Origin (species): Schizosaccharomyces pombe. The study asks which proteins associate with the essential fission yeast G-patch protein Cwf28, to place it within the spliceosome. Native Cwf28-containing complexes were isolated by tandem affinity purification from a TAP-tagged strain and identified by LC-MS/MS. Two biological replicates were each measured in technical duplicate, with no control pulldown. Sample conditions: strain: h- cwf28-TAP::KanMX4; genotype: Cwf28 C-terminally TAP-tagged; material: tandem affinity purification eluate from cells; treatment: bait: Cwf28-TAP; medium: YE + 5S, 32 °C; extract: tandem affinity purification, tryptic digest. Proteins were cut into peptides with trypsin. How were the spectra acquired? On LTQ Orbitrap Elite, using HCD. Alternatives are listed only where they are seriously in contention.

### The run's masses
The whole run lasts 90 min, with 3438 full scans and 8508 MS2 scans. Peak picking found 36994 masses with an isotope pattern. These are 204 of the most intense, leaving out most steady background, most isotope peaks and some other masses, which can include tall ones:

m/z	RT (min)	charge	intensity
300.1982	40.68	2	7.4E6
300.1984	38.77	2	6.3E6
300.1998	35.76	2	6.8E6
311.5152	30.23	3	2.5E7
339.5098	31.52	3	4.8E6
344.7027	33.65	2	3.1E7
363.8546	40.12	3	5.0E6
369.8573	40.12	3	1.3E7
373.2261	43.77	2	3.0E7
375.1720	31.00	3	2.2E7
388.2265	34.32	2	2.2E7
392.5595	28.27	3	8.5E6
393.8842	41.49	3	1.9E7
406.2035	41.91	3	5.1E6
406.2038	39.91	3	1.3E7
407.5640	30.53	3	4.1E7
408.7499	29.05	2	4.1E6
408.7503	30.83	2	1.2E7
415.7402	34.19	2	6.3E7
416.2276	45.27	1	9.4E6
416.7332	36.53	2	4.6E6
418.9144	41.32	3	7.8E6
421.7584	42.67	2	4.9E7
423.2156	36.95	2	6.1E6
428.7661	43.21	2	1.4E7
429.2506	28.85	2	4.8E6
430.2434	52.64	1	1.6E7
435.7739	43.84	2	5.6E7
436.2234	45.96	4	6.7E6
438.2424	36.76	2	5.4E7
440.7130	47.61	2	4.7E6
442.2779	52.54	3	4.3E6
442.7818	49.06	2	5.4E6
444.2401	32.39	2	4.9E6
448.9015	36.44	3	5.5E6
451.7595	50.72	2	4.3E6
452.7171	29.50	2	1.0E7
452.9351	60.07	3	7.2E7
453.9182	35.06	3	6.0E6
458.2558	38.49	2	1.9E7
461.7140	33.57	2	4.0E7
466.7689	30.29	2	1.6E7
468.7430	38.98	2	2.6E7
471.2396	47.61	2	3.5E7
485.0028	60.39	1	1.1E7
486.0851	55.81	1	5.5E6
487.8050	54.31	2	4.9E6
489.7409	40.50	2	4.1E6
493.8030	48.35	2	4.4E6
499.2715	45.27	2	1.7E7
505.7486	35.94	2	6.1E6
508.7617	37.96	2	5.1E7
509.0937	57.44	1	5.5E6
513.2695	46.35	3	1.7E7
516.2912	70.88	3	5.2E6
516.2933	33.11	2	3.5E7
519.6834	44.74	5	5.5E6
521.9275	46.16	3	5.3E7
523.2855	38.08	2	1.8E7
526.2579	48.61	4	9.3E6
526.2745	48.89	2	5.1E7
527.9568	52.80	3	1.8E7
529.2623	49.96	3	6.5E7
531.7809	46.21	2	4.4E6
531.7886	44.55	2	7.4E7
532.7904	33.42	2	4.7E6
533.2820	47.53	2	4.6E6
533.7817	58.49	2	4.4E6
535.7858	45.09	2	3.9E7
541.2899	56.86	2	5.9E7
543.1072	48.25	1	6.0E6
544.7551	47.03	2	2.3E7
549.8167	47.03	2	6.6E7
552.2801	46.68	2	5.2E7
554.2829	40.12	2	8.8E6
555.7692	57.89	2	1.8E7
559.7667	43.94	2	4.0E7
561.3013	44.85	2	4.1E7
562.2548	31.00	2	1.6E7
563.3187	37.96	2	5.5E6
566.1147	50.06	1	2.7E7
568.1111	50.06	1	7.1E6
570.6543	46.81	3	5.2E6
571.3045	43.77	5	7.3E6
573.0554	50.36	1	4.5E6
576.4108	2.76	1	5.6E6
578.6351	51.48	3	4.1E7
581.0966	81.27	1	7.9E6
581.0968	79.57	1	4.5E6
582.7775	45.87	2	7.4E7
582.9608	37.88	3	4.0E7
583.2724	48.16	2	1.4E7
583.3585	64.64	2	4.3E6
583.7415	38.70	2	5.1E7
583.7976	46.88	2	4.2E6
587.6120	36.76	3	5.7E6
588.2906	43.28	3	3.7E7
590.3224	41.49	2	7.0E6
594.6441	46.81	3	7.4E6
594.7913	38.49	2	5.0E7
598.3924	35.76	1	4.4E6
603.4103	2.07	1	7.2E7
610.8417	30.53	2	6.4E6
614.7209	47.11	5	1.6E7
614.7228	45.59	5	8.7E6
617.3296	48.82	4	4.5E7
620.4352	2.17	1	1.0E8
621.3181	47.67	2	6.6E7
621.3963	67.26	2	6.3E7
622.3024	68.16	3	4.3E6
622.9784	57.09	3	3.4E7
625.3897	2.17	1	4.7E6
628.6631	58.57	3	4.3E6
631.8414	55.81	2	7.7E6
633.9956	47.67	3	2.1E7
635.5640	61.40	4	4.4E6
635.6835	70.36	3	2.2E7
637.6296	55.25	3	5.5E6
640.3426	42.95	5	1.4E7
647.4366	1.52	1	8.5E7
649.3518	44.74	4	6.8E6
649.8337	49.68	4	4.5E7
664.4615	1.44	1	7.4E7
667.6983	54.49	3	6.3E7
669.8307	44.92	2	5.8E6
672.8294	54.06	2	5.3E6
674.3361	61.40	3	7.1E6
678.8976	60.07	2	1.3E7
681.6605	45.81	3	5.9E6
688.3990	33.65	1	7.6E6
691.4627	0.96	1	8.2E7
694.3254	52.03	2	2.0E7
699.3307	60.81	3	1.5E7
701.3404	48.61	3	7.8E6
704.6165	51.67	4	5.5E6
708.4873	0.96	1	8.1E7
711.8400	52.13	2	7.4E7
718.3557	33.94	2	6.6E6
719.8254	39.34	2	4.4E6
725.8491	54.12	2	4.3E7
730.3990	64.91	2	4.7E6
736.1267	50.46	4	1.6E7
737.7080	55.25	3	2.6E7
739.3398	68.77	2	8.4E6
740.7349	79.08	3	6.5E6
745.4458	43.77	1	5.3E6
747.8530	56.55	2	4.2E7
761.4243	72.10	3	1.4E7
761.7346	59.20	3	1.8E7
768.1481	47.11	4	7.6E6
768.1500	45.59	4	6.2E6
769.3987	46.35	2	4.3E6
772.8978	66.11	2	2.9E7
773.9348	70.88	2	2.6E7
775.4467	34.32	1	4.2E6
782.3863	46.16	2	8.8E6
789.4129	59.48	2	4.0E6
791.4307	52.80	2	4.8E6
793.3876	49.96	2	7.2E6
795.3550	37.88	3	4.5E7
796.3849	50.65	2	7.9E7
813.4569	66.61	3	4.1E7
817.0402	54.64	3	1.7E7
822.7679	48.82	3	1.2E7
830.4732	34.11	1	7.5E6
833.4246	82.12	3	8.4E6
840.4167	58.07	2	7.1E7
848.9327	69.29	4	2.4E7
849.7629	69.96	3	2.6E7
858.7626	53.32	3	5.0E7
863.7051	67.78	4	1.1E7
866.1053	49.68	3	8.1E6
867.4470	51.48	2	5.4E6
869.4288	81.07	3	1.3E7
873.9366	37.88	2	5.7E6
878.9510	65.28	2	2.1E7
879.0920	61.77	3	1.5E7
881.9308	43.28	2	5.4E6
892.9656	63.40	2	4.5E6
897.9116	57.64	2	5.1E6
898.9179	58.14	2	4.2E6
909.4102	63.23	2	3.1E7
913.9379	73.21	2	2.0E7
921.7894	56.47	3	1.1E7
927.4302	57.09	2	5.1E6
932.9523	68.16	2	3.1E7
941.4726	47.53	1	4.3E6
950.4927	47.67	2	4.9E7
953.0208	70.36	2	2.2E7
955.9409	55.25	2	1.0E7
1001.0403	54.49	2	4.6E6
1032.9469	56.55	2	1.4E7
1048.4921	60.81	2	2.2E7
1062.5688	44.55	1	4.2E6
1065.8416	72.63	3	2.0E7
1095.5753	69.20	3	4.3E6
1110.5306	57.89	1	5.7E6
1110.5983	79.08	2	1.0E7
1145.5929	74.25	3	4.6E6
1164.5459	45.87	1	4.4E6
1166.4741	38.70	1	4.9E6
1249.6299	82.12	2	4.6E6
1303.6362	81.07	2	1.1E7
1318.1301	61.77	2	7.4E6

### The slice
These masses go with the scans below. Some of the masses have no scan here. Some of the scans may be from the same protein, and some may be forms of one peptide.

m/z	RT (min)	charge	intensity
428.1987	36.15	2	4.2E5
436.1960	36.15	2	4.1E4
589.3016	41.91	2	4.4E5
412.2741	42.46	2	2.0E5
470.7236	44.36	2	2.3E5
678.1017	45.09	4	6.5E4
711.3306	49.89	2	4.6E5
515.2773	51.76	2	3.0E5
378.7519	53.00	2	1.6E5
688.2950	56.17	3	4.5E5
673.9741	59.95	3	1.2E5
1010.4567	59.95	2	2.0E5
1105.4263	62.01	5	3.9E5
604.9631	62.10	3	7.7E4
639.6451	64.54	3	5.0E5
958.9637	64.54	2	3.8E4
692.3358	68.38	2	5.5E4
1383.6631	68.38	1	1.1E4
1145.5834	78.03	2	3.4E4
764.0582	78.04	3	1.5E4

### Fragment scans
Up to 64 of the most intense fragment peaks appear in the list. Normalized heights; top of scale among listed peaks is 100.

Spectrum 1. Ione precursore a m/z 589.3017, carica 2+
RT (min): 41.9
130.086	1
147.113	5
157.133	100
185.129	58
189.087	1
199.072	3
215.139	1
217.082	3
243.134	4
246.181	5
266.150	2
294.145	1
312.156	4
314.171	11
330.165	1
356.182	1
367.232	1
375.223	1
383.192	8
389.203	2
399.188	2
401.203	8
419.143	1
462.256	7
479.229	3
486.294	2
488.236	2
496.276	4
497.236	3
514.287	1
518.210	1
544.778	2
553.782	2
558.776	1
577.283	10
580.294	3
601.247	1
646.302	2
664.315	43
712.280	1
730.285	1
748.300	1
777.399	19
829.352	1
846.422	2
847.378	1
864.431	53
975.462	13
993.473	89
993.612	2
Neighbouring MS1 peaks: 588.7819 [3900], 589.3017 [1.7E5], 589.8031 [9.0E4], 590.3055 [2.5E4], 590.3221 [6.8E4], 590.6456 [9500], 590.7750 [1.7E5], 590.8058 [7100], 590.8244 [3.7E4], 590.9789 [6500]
Interpreted peaks:
y(1)-NH3	130.086
y(1)	147.113
a(2)	157.133
b(2)	185.129
int ES-CO	189.087
int ES-H2O	199.072
int IE-CO	215.139
int ES	217.082
int IE	243.134
y(2)	246.181
int IES-H2O	312.156
b(3)	314.171
int IES	330.165
y(3)	375.223
b(4)-H2O	383.192
y(7)++	389.203
b(4)	401.203
int SDSE	419.143
y(4)	462.256
a(5)	486.294
y(9)-H2O++	488.236
b(5)-H2O	496.276
y(9)++	497.236
b(5)	514.287
y(10)-H2O++	544.778
y(10)++	553.782
y(5)	577.283
prec-H2O++	580.294
y(6)-H2O	646.302
y(6)	664.315
y(7)	777.399
y(8)-H2O	846.422
y(8)	864.431
y(9)-H2O	975.462
y(9)	993.473
Potential peptides: {"AIESLSDSEVK": "99%"}

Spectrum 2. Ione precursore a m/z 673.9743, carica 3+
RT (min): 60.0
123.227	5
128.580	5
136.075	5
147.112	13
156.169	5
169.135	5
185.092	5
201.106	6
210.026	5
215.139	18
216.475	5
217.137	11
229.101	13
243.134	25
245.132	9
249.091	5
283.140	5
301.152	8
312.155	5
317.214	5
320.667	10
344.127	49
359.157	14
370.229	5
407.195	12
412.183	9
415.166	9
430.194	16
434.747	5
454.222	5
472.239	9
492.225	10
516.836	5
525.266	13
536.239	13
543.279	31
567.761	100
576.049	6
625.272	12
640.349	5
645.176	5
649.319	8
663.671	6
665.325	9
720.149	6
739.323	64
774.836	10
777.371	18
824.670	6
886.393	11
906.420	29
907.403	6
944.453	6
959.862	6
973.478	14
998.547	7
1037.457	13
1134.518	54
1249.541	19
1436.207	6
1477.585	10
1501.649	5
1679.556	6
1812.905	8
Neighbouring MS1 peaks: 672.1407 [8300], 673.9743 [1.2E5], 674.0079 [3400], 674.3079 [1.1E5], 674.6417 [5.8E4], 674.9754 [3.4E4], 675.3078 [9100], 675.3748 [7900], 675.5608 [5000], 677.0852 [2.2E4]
Interpreted peaks:
y(1)	147.112
int PM-CO	201.106
a(2)	215.139
int PM	229.101
b(2)	243.134
int SAAA	301.152
b(3)-H2O	312.155
int PMD	344.127
int ESAA	359.157
y(3)	407.195
int APMD	415.166
b(5)-H2O	454.222
b(5)	472.239
b(6)-H2O	525.266
y(4)	536.239
b(6)	543.279
y(9)++	567.761
y(10)++	625.272
y(5)	649.319
y(12)++	739.323
y(13)++	774.836
y(6)	777.371
b(9)	886.393
y(7)	906.420
y(8)	1037.457
y(9)	1134.518
y(10)	1249.541
Potential peptides: {"IESAAAPMDPMEQLEMEK": "99%"}

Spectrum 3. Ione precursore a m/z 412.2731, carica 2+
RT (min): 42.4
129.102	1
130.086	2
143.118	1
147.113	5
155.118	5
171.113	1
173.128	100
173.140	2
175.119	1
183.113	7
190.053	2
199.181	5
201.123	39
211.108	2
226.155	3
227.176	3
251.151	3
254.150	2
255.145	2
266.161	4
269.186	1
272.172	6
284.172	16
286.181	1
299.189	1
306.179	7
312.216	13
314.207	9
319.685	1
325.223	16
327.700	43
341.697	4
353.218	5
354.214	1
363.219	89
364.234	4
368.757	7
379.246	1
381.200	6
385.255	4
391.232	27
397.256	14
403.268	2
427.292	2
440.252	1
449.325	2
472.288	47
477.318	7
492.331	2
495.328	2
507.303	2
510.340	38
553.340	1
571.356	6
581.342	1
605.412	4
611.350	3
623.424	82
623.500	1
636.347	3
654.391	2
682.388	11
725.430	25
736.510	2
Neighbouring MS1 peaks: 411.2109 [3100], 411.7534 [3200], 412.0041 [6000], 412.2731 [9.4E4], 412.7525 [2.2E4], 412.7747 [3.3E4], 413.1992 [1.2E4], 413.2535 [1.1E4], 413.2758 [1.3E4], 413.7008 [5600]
Interpreted peaks:
y(1)-H2O	129.102
y(1)-NH3	130.086
y(1)	147.113
a(2)	173.128
b(2)-H2O	183.113
int LI-CO	199.181
b(2)	201.123
int LI	227.176
int LH	251.151
y(2)-H2O	266.161
y(2)	284.172
y(5)++	312.216
b(3)	314.207
int LLH	364.234
y(6)++	368.757
y(3)-H2O	379.246
y(3)	397.256
prec-H2O++	403.268
b(4)	427.292
int ILLH	477.318
y(4)-H2O	492.331
y(4)	510.340
y(5)	623.424
y(6)	736.510
Potential peptides: {"SLILLHK": "99%"}

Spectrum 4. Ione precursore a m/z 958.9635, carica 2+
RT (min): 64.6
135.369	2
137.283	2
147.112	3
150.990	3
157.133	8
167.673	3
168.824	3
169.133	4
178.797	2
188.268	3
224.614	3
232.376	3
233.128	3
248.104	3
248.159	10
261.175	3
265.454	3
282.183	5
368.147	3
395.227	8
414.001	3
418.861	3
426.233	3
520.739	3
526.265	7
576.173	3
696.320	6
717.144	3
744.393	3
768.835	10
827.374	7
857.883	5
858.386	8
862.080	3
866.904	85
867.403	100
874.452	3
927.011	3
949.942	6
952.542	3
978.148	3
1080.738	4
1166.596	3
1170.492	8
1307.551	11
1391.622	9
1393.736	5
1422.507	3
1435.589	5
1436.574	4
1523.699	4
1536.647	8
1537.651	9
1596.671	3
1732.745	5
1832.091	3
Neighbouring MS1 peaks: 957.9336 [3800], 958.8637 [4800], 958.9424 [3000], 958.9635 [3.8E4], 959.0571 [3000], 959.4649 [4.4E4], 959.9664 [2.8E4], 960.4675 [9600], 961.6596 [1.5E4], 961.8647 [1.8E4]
Interpreted peaks:
y(1)	147.112
a(2)	157.133
y(2)	248.159
b(3)	282.183
y(3)	395.227
int PVTQ	426.233
y(4)	526.265
b(12)++	696.320
y(12)++	768.835
y(6)	827.374
y(14)-H2O++	857.883
y(14)-NH3++	858.386
y(14)++	866.904
y(14)++ isotope	867.403
prec-H2O++	949.942
y(9)	1170.492
y(10)	1307.551
Potential peptides: {"ALPVTQHDDIWDMFTK": "99%"}

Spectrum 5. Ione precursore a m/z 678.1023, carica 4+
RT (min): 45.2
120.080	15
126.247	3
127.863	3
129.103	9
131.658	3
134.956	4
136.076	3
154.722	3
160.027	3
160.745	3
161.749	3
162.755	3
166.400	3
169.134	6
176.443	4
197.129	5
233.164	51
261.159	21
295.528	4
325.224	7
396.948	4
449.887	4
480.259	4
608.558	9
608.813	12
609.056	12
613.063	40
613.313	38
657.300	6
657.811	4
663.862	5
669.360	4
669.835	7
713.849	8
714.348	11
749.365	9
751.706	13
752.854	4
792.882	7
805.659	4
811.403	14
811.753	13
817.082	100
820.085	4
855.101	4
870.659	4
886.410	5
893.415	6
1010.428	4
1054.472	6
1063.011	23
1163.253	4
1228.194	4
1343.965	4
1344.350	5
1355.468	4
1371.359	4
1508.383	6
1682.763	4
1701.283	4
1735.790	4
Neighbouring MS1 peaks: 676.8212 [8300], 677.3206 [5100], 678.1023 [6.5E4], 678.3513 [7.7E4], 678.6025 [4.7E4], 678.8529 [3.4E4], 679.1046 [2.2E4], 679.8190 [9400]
Interpreted peaks: no assignments
Potential peptides: no confident match

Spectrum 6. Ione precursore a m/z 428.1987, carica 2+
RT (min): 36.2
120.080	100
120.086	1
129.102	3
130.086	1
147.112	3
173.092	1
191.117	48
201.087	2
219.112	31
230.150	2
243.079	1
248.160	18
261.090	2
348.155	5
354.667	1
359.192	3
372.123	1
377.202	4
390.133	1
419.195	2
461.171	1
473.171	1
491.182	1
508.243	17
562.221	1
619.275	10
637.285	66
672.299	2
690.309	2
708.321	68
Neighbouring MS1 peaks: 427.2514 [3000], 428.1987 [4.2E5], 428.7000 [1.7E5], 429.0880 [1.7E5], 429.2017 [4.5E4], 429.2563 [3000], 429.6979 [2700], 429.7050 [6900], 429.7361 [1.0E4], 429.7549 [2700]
Interpreted peaks:
imm. F	120.080
y(1)-H2O	129.102
y(1)-NH3	130.086
y(1)	147.112
int AE-CO	173.092
a(2)	191.117
int AE	201.087
b(2)	219.112
y(2)-H2O	230.150
int EM-H2O	243.079
y(2)	248.160
int EM	261.090
b(3)	348.155
y(6)++	354.667
y(3)-H2O	359.192
int EME-H2O	372.123
y(3)	377.202
int EME	390.133
prec-H2O++	419.195
int AEME	461.171
int EMET	491.182
y(4)	508.243
y(5)-H2O	619.275
y(5)	637.285
y(6)-H2O	690.309
y(6)	708.321
Potential peptides: {"FAEMETK": "99%"}

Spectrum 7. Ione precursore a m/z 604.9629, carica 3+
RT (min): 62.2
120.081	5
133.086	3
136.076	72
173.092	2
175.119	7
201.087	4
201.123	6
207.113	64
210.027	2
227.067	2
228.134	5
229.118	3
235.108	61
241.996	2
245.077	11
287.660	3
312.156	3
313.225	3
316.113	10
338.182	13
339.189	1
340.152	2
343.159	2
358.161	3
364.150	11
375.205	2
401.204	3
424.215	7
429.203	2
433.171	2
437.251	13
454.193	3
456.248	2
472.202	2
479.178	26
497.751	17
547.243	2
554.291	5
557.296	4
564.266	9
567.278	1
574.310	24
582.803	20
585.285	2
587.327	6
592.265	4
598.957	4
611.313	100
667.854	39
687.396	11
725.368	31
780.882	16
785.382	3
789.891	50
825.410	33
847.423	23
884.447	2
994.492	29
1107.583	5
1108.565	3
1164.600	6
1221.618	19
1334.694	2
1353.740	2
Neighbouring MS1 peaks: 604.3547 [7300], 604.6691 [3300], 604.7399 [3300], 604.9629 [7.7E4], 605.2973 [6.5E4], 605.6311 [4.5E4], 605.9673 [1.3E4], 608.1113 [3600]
Interpreted peaks:
imm. F	120.081
imm. Y	136.076
int AE-CO	173.092
y(1)	175.119
int AE	201.087
int DI-CO	201.123
a(2)	207.113
int ED-H2O	227.067
int IGG	228.134
int DI	229.118
b(2)	235.108
int ED	245.077
y(4)++	287.660
int AED	316.113
y(2)	338.182
int EDI-H2O	340.152
int DIGG	343.159
int EDI	358.161
b(3)	364.150
int GGLF	375.205
y(6)++	424.215
y(3)	437.251
b(4)	479.178
y(7)++	497.751
y(8)++	554.291
a(5)	564.266
y(4)	574.310
y(9)++	582.803
b(5)	592.265
prec-H2O+++	598.957
y(10)++	611.313
y(11)++	667.854
y(5)	687.396
y(12)++	725.368
y(13)-H2O++	780.882
y(13)++	789.891
y(14)++	825.410
y(6)	847.423
y(7)	994.492
y(8)	1107.583
y(9)	1164.600
y(10)	1221.618
y(11)	1334.694
Potential peptides: {"YAEDIGGLFC(cam)IHVYR": "99%"}

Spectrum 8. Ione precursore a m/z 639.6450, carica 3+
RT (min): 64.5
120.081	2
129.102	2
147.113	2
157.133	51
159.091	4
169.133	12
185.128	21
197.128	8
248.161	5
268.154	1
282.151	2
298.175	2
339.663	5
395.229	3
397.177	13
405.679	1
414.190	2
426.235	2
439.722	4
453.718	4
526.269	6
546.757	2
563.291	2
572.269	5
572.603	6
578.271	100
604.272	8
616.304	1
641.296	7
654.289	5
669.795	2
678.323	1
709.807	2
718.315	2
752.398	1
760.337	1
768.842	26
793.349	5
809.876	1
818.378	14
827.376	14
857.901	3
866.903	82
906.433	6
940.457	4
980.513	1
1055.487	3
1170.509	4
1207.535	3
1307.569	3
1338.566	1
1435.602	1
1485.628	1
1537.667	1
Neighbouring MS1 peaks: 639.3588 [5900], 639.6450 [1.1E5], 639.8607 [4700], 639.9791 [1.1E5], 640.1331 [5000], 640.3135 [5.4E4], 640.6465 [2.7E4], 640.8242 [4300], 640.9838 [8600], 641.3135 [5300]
The same neutral mass as scan 4, at another charge and at about the same time. Recurring here: scan 4's y(2), y(3), y(4), y(6), y(9), y(10), y(12)++ and y(14)++.
Interpreted peaks:
imm. F	120.081
y(1)-H2O	129.102
y(1)	147.113
a(2)	157.133
imm. W	159.091
int PV-CO	169.133
b(2)	185.128
int PV	197.128
y(2)	248.161
int PVT	298.175
y(3)	395.229
y(6)-NH3++	405.679
y(6)++	414.190
int PVTQ	426.235
y(4)	526.269
int PVTQH	563.291
y(14)+++	578.271
y(5)	641.296
y(10)++	654.289
int PVTQHD	678.323
y(11)-NH3++	709.807
y(11)++	718.315
y(12)-NH3++	760.337
y(12)++	768.842
y(13)++	818.378
y(6)	827.376
y(14)-H2O++	857.901
y(14)++	866.903
y(7)	940.457
y(8)	1055.487
y(9)	1170.509
y(10)	1307.569
Potential peptides: {"ALPVTQHDDIWDMFTK": "99%"}

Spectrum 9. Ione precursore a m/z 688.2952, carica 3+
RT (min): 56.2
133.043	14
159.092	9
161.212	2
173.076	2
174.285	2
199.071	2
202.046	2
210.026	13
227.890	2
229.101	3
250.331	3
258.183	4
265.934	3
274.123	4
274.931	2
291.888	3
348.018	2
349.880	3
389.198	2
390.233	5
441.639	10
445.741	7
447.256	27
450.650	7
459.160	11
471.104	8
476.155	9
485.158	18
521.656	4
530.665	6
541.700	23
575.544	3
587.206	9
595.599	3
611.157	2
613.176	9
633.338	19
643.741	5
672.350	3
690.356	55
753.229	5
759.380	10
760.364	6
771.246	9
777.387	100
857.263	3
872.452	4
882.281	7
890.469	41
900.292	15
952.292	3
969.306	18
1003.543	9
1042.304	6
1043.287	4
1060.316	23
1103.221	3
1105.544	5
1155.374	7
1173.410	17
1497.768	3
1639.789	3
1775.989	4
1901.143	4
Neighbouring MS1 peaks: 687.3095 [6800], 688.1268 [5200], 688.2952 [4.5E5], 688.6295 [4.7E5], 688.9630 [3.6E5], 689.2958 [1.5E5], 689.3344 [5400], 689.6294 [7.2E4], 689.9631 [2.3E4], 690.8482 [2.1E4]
Interpreted peaks: no assignments
Potential peptides: unknown

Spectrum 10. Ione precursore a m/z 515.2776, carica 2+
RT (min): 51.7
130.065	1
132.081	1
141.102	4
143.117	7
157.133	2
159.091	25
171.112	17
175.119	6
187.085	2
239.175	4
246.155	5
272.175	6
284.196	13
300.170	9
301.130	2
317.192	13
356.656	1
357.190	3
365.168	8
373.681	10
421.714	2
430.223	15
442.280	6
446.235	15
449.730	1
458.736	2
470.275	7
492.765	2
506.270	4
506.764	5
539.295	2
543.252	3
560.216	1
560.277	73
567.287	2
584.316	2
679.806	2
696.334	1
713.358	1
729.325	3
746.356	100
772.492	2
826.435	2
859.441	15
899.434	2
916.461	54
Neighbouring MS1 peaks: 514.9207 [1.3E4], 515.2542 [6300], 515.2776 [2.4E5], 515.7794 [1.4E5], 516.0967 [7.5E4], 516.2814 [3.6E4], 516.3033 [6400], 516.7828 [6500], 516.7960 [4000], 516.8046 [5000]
Interpreted peaks:
a(2)	143.117
imm. W	159.091
b(2)	171.112
y(1)	175.119
y(2)	246.155
int LW-CO	272.175
b(3)	284.196
int LW	300.170
int WN	301.130
y(3)	317.192
int GLW	357.190
y(6)-NH3++	365.168
y(6)++	373.681
y(7)-NH3++	421.714
y(7)++	430.223
a(4)	442.280
y(4)	446.235
y(8)-H2O++	449.730
y(8)++	458.736
b(4)	470.275
prec-H2O++	506.270
prec-NH3++	506.764
y(5)-NH3	543.252
y(5)	560.277
b(5)-NH3	567.287
b(5)	584.316
b(6)-NH3	696.334
b(6)	713.358
y(6)-NH3	729.325
y(6)	746.356
y(7)	859.441
y(8)-NH3	899.434
y(8)	916.461
Potential peptides: {"LGLWNEAAR": "99%"}

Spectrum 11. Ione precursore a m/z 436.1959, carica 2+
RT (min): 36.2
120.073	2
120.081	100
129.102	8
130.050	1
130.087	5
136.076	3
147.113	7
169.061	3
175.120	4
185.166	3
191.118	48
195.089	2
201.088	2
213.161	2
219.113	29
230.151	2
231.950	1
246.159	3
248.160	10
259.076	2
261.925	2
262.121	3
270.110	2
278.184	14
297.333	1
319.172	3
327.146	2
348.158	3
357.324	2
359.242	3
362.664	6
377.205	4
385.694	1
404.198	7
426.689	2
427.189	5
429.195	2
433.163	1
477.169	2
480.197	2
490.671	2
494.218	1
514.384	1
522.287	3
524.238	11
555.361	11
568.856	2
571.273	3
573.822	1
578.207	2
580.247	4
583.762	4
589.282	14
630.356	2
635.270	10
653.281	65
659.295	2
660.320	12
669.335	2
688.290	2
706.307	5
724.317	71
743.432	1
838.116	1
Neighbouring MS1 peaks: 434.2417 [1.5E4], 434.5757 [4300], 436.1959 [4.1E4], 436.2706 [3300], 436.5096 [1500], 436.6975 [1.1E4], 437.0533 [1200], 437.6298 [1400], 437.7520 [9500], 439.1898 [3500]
Relative to scan 6, the neutral mass is about 15.99 Da heavier. Recurring here: that scan's b(2), b(3), y(1), y(2) and y(3). Shifted by that mass, divided by the ion's charge: scan 6's y(4) to 524.238, y(5) to 653.281, y(6) to 724.317, y(6)++ to 362.664.
Interpreted peaks:
imm. F	120.081
y(1)-H2O	129.102
y(1)-NH3	130.087
y(1)	147.113
a(2)	191.118
int AE	201.088
b(2)	219.113
y(2)-H2O	230.151
y(2)	248.160
y(5)++	327.146
b(3)	348.158
y(6)++	362.664
y(3)	377.205
prec-CH4SO++	404.198
prec-H2O++	427.189
y(4)	524.238
y(5)-CH4SO	589.282
y(5)-H2O	635.270
y(5)	653.281
y(6)-CH4SO	660.320
y(6)-H2O	706.307
y(6)	724.317
Potential peptides: {"FAEM(ox)ETK": "99%"}

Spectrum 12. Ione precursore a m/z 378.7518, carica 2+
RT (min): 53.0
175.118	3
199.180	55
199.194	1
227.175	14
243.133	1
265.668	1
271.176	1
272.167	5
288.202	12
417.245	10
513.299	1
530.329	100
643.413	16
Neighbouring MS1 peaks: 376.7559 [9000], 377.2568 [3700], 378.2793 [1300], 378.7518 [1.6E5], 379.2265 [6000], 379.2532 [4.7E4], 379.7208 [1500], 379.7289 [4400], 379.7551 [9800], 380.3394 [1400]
Interpreted peaks:
a(2)	199.180
b(2)	227.175
y(5)++	265.668
y(4)	417.245
y(5)-NH3	513.299
y(5)	530.329
y(6)	643.413
Potential peptides: {"LLIVNGK": "98%"}

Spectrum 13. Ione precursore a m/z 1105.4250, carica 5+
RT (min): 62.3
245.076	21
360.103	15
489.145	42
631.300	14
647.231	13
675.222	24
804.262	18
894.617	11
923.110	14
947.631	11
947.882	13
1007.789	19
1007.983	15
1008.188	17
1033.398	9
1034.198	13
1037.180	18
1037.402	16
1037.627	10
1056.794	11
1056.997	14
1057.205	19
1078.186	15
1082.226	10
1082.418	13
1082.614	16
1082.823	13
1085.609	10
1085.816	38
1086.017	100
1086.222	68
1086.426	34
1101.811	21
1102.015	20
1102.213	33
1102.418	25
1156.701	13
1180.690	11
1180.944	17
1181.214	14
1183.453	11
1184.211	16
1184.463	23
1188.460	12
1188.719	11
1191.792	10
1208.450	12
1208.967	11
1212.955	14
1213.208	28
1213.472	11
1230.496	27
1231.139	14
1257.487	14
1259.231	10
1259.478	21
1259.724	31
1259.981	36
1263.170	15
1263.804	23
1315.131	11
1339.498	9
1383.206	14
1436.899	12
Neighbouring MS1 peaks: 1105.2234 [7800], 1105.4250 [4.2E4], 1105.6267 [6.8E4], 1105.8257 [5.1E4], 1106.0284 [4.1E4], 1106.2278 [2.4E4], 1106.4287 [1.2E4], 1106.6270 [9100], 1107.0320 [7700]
Interpreted peaks: no assignments
Potential peptides: none found

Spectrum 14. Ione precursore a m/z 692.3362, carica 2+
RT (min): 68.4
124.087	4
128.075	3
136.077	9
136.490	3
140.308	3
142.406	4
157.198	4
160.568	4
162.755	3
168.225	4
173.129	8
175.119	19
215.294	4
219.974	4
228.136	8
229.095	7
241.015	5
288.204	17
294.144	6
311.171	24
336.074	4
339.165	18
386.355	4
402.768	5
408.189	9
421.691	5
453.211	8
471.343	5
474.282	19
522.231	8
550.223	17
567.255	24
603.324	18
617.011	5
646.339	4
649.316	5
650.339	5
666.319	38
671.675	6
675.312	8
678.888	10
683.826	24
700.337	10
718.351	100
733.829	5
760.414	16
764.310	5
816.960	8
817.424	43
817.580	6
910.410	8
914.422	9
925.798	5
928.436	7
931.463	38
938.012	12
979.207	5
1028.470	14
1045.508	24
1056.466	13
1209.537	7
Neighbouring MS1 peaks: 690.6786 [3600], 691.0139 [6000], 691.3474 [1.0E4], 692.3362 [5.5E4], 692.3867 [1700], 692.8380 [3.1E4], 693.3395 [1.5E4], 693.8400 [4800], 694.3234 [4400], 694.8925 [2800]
Interpreted peaks:
y(1)	175.119
int NI	228.136
int NN	229.095
y(2)	288.204
a(3)	311.171
b(3)	339.165
b(4)	453.211
y(3)	474.282
b(5)-NH3	550.223
b(5)	567.255
y(4)	603.324
b(6)	666.319
prec-NH3++	683.826
y(5)-H2O	700.337
y(5)	718.351
b(7)-NH3	764.310
y(6)	817.424
y(7)	931.463
y(8)-NH3	1028.470
y(8)	1045.508
b(10)	1209.537
Potential peptides: {"(pyro)-QNINNVDEWLR": "99%"}

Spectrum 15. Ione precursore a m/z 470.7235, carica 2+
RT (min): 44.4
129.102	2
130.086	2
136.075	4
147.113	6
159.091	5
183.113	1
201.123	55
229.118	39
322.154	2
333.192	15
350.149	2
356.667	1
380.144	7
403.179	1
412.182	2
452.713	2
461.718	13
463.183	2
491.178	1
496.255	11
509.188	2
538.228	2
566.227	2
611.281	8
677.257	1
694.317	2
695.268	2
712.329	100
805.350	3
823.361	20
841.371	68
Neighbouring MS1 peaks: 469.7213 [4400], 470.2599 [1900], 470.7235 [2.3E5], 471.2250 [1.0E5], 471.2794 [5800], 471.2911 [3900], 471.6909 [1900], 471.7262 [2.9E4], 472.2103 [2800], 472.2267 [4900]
Interpreted peaks:
y(1)-H2O	129.102
y(1)-NH3	130.086
imm. Y	136.075
y(1)	147.113
imm. W	159.091
a(2)	201.123
b(2)	229.118
int YW-CO	322.154
y(2)	333.192
int YW	350.149
y(5)++	356.667
int TDY	380.144
y(6)-H2O++	412.182
prec-H2O++	461.718
y(3)	496.255
int ETDY	509.188
int TDYW	566.227
y(4)	611.281
y(5)-H2O	694.317
y(5)	712.329
y(6)-H2O	823.361
y(6)	841.371
Potential peptides: {"VETDYWK": "99%"}

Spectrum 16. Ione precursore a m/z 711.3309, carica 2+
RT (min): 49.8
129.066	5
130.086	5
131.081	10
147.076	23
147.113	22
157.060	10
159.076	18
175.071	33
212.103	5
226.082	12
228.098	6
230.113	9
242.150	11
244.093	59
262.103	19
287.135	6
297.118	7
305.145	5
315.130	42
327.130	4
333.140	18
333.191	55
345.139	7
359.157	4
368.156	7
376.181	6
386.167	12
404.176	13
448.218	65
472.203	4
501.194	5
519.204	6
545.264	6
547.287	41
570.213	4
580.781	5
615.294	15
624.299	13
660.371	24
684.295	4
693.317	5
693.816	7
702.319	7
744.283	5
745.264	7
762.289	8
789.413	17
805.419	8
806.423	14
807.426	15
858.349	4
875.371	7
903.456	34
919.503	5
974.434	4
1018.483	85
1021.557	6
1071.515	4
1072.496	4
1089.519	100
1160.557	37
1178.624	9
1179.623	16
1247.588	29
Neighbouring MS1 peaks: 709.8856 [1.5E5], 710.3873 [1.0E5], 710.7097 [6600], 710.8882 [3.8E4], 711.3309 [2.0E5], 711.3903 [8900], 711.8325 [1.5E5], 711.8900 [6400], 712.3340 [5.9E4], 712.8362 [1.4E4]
Interpreted peaks: no assignments
Potential peptides: not identified

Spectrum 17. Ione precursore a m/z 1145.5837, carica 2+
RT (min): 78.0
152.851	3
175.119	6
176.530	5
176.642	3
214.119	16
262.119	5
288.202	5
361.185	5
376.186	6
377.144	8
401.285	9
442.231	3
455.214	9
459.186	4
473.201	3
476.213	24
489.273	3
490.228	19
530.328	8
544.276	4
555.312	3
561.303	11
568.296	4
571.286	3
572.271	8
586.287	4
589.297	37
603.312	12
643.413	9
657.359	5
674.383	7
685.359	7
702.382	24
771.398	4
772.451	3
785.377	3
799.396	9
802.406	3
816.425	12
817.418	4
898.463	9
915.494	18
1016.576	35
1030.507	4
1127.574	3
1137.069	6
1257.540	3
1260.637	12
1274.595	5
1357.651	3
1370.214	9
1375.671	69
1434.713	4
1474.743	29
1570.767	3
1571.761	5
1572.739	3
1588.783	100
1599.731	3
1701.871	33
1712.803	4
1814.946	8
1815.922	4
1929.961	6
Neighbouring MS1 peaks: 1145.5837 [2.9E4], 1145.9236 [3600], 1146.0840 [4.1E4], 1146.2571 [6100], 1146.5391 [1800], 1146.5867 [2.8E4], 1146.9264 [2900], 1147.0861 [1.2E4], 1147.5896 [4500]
Interpreted peaks:
y(1)	175.119
b(2)	214.119
int NF	262.119
y(2)	288.202
b(3)	361.185
int FDL	376.186
int NFD	377.144
y(3)	401.285
int INVD	442.231
b(4)-NH3	459.186
b(4)	476.213
int FDLI	489.273
int NFDL	490.228
y(4)	530.328
a(5)	561.303
b(5)-H2O	571.286
b(5)-NH3	572.271
b(5)	589.297
y(5)	643.413
a(6)	674.383
b(6)-NH3	685.359
b(6)	702.382
y(6)	772.451
b(7)-NH3	799.396
b(7)	816.425
b(8)-NH3	898.463
b(8)	915.494
y(8)	1016.576
b(9)	1030.507
prec-NH3++	1137.069
y(10)	1260.637
b(11)	1274.595
y(11)-H2O	1357.651
y(11)	1375.671
y(12)	1474.743
y(13)-H2O	1570.767
y(13)-NH3	1571.761
y(13)	1588.783
y(14)	1701.871
y(15)	1814.946
y(16)	1929.961
Potential peptides: {"VNFDLINVDDEPFELELLR": "98%"}

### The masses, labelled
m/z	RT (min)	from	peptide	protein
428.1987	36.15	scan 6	FAEMETK	cwf3
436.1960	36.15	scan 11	FAEM(ox)ETK	cwf3
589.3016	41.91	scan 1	AIESLSDSEVK	cwf3
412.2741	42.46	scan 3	SLILLHK	cwf3
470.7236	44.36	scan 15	VETDYWK	cwf3
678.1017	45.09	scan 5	unknown	-
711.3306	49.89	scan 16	unknown	-
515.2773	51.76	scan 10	LGLWNEAAR	cwf3
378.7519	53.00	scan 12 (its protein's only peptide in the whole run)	LLIVNGK	dhc1 (rests on one peptide)
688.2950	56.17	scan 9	unknown	-
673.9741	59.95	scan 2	IESAAAPMDPMEQLEMEK	cwf3
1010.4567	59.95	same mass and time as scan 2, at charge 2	IESAAAPMDPMEQLEMEK	cwf3
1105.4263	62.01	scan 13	unknown	-
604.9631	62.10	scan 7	YAEDIGGLFC(cam)IHVYR	cwf3
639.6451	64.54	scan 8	ALPVTQHDDIWDMFTK	cwf3
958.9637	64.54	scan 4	ALPVTQHDDIWDMFTK	cwf3
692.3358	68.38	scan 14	(pyro)-QNINNVDEWLR	cwf3
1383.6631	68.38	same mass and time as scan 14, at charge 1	(pyro)-QNINNVDEWLR	cwf3
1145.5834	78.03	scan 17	VNFDLINVDDEPFELELLR	cwf3
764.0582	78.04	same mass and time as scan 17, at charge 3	VNFDLINVDDEPFELELLR	cwf3

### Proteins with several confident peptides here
- Scans 1, 2, 3, 4, 6, 7, 8, 10, 11, 14, 15 and 17: 10 peptides of Pre-mRNA-splicing factor cwf3 (cwf3, Q9P7R9). These scans cover residues 9-27, 101-107, 138-168, 188-196, 347-357, 651-661, 667-673, 695-701 and 745-762 of its 790 residues.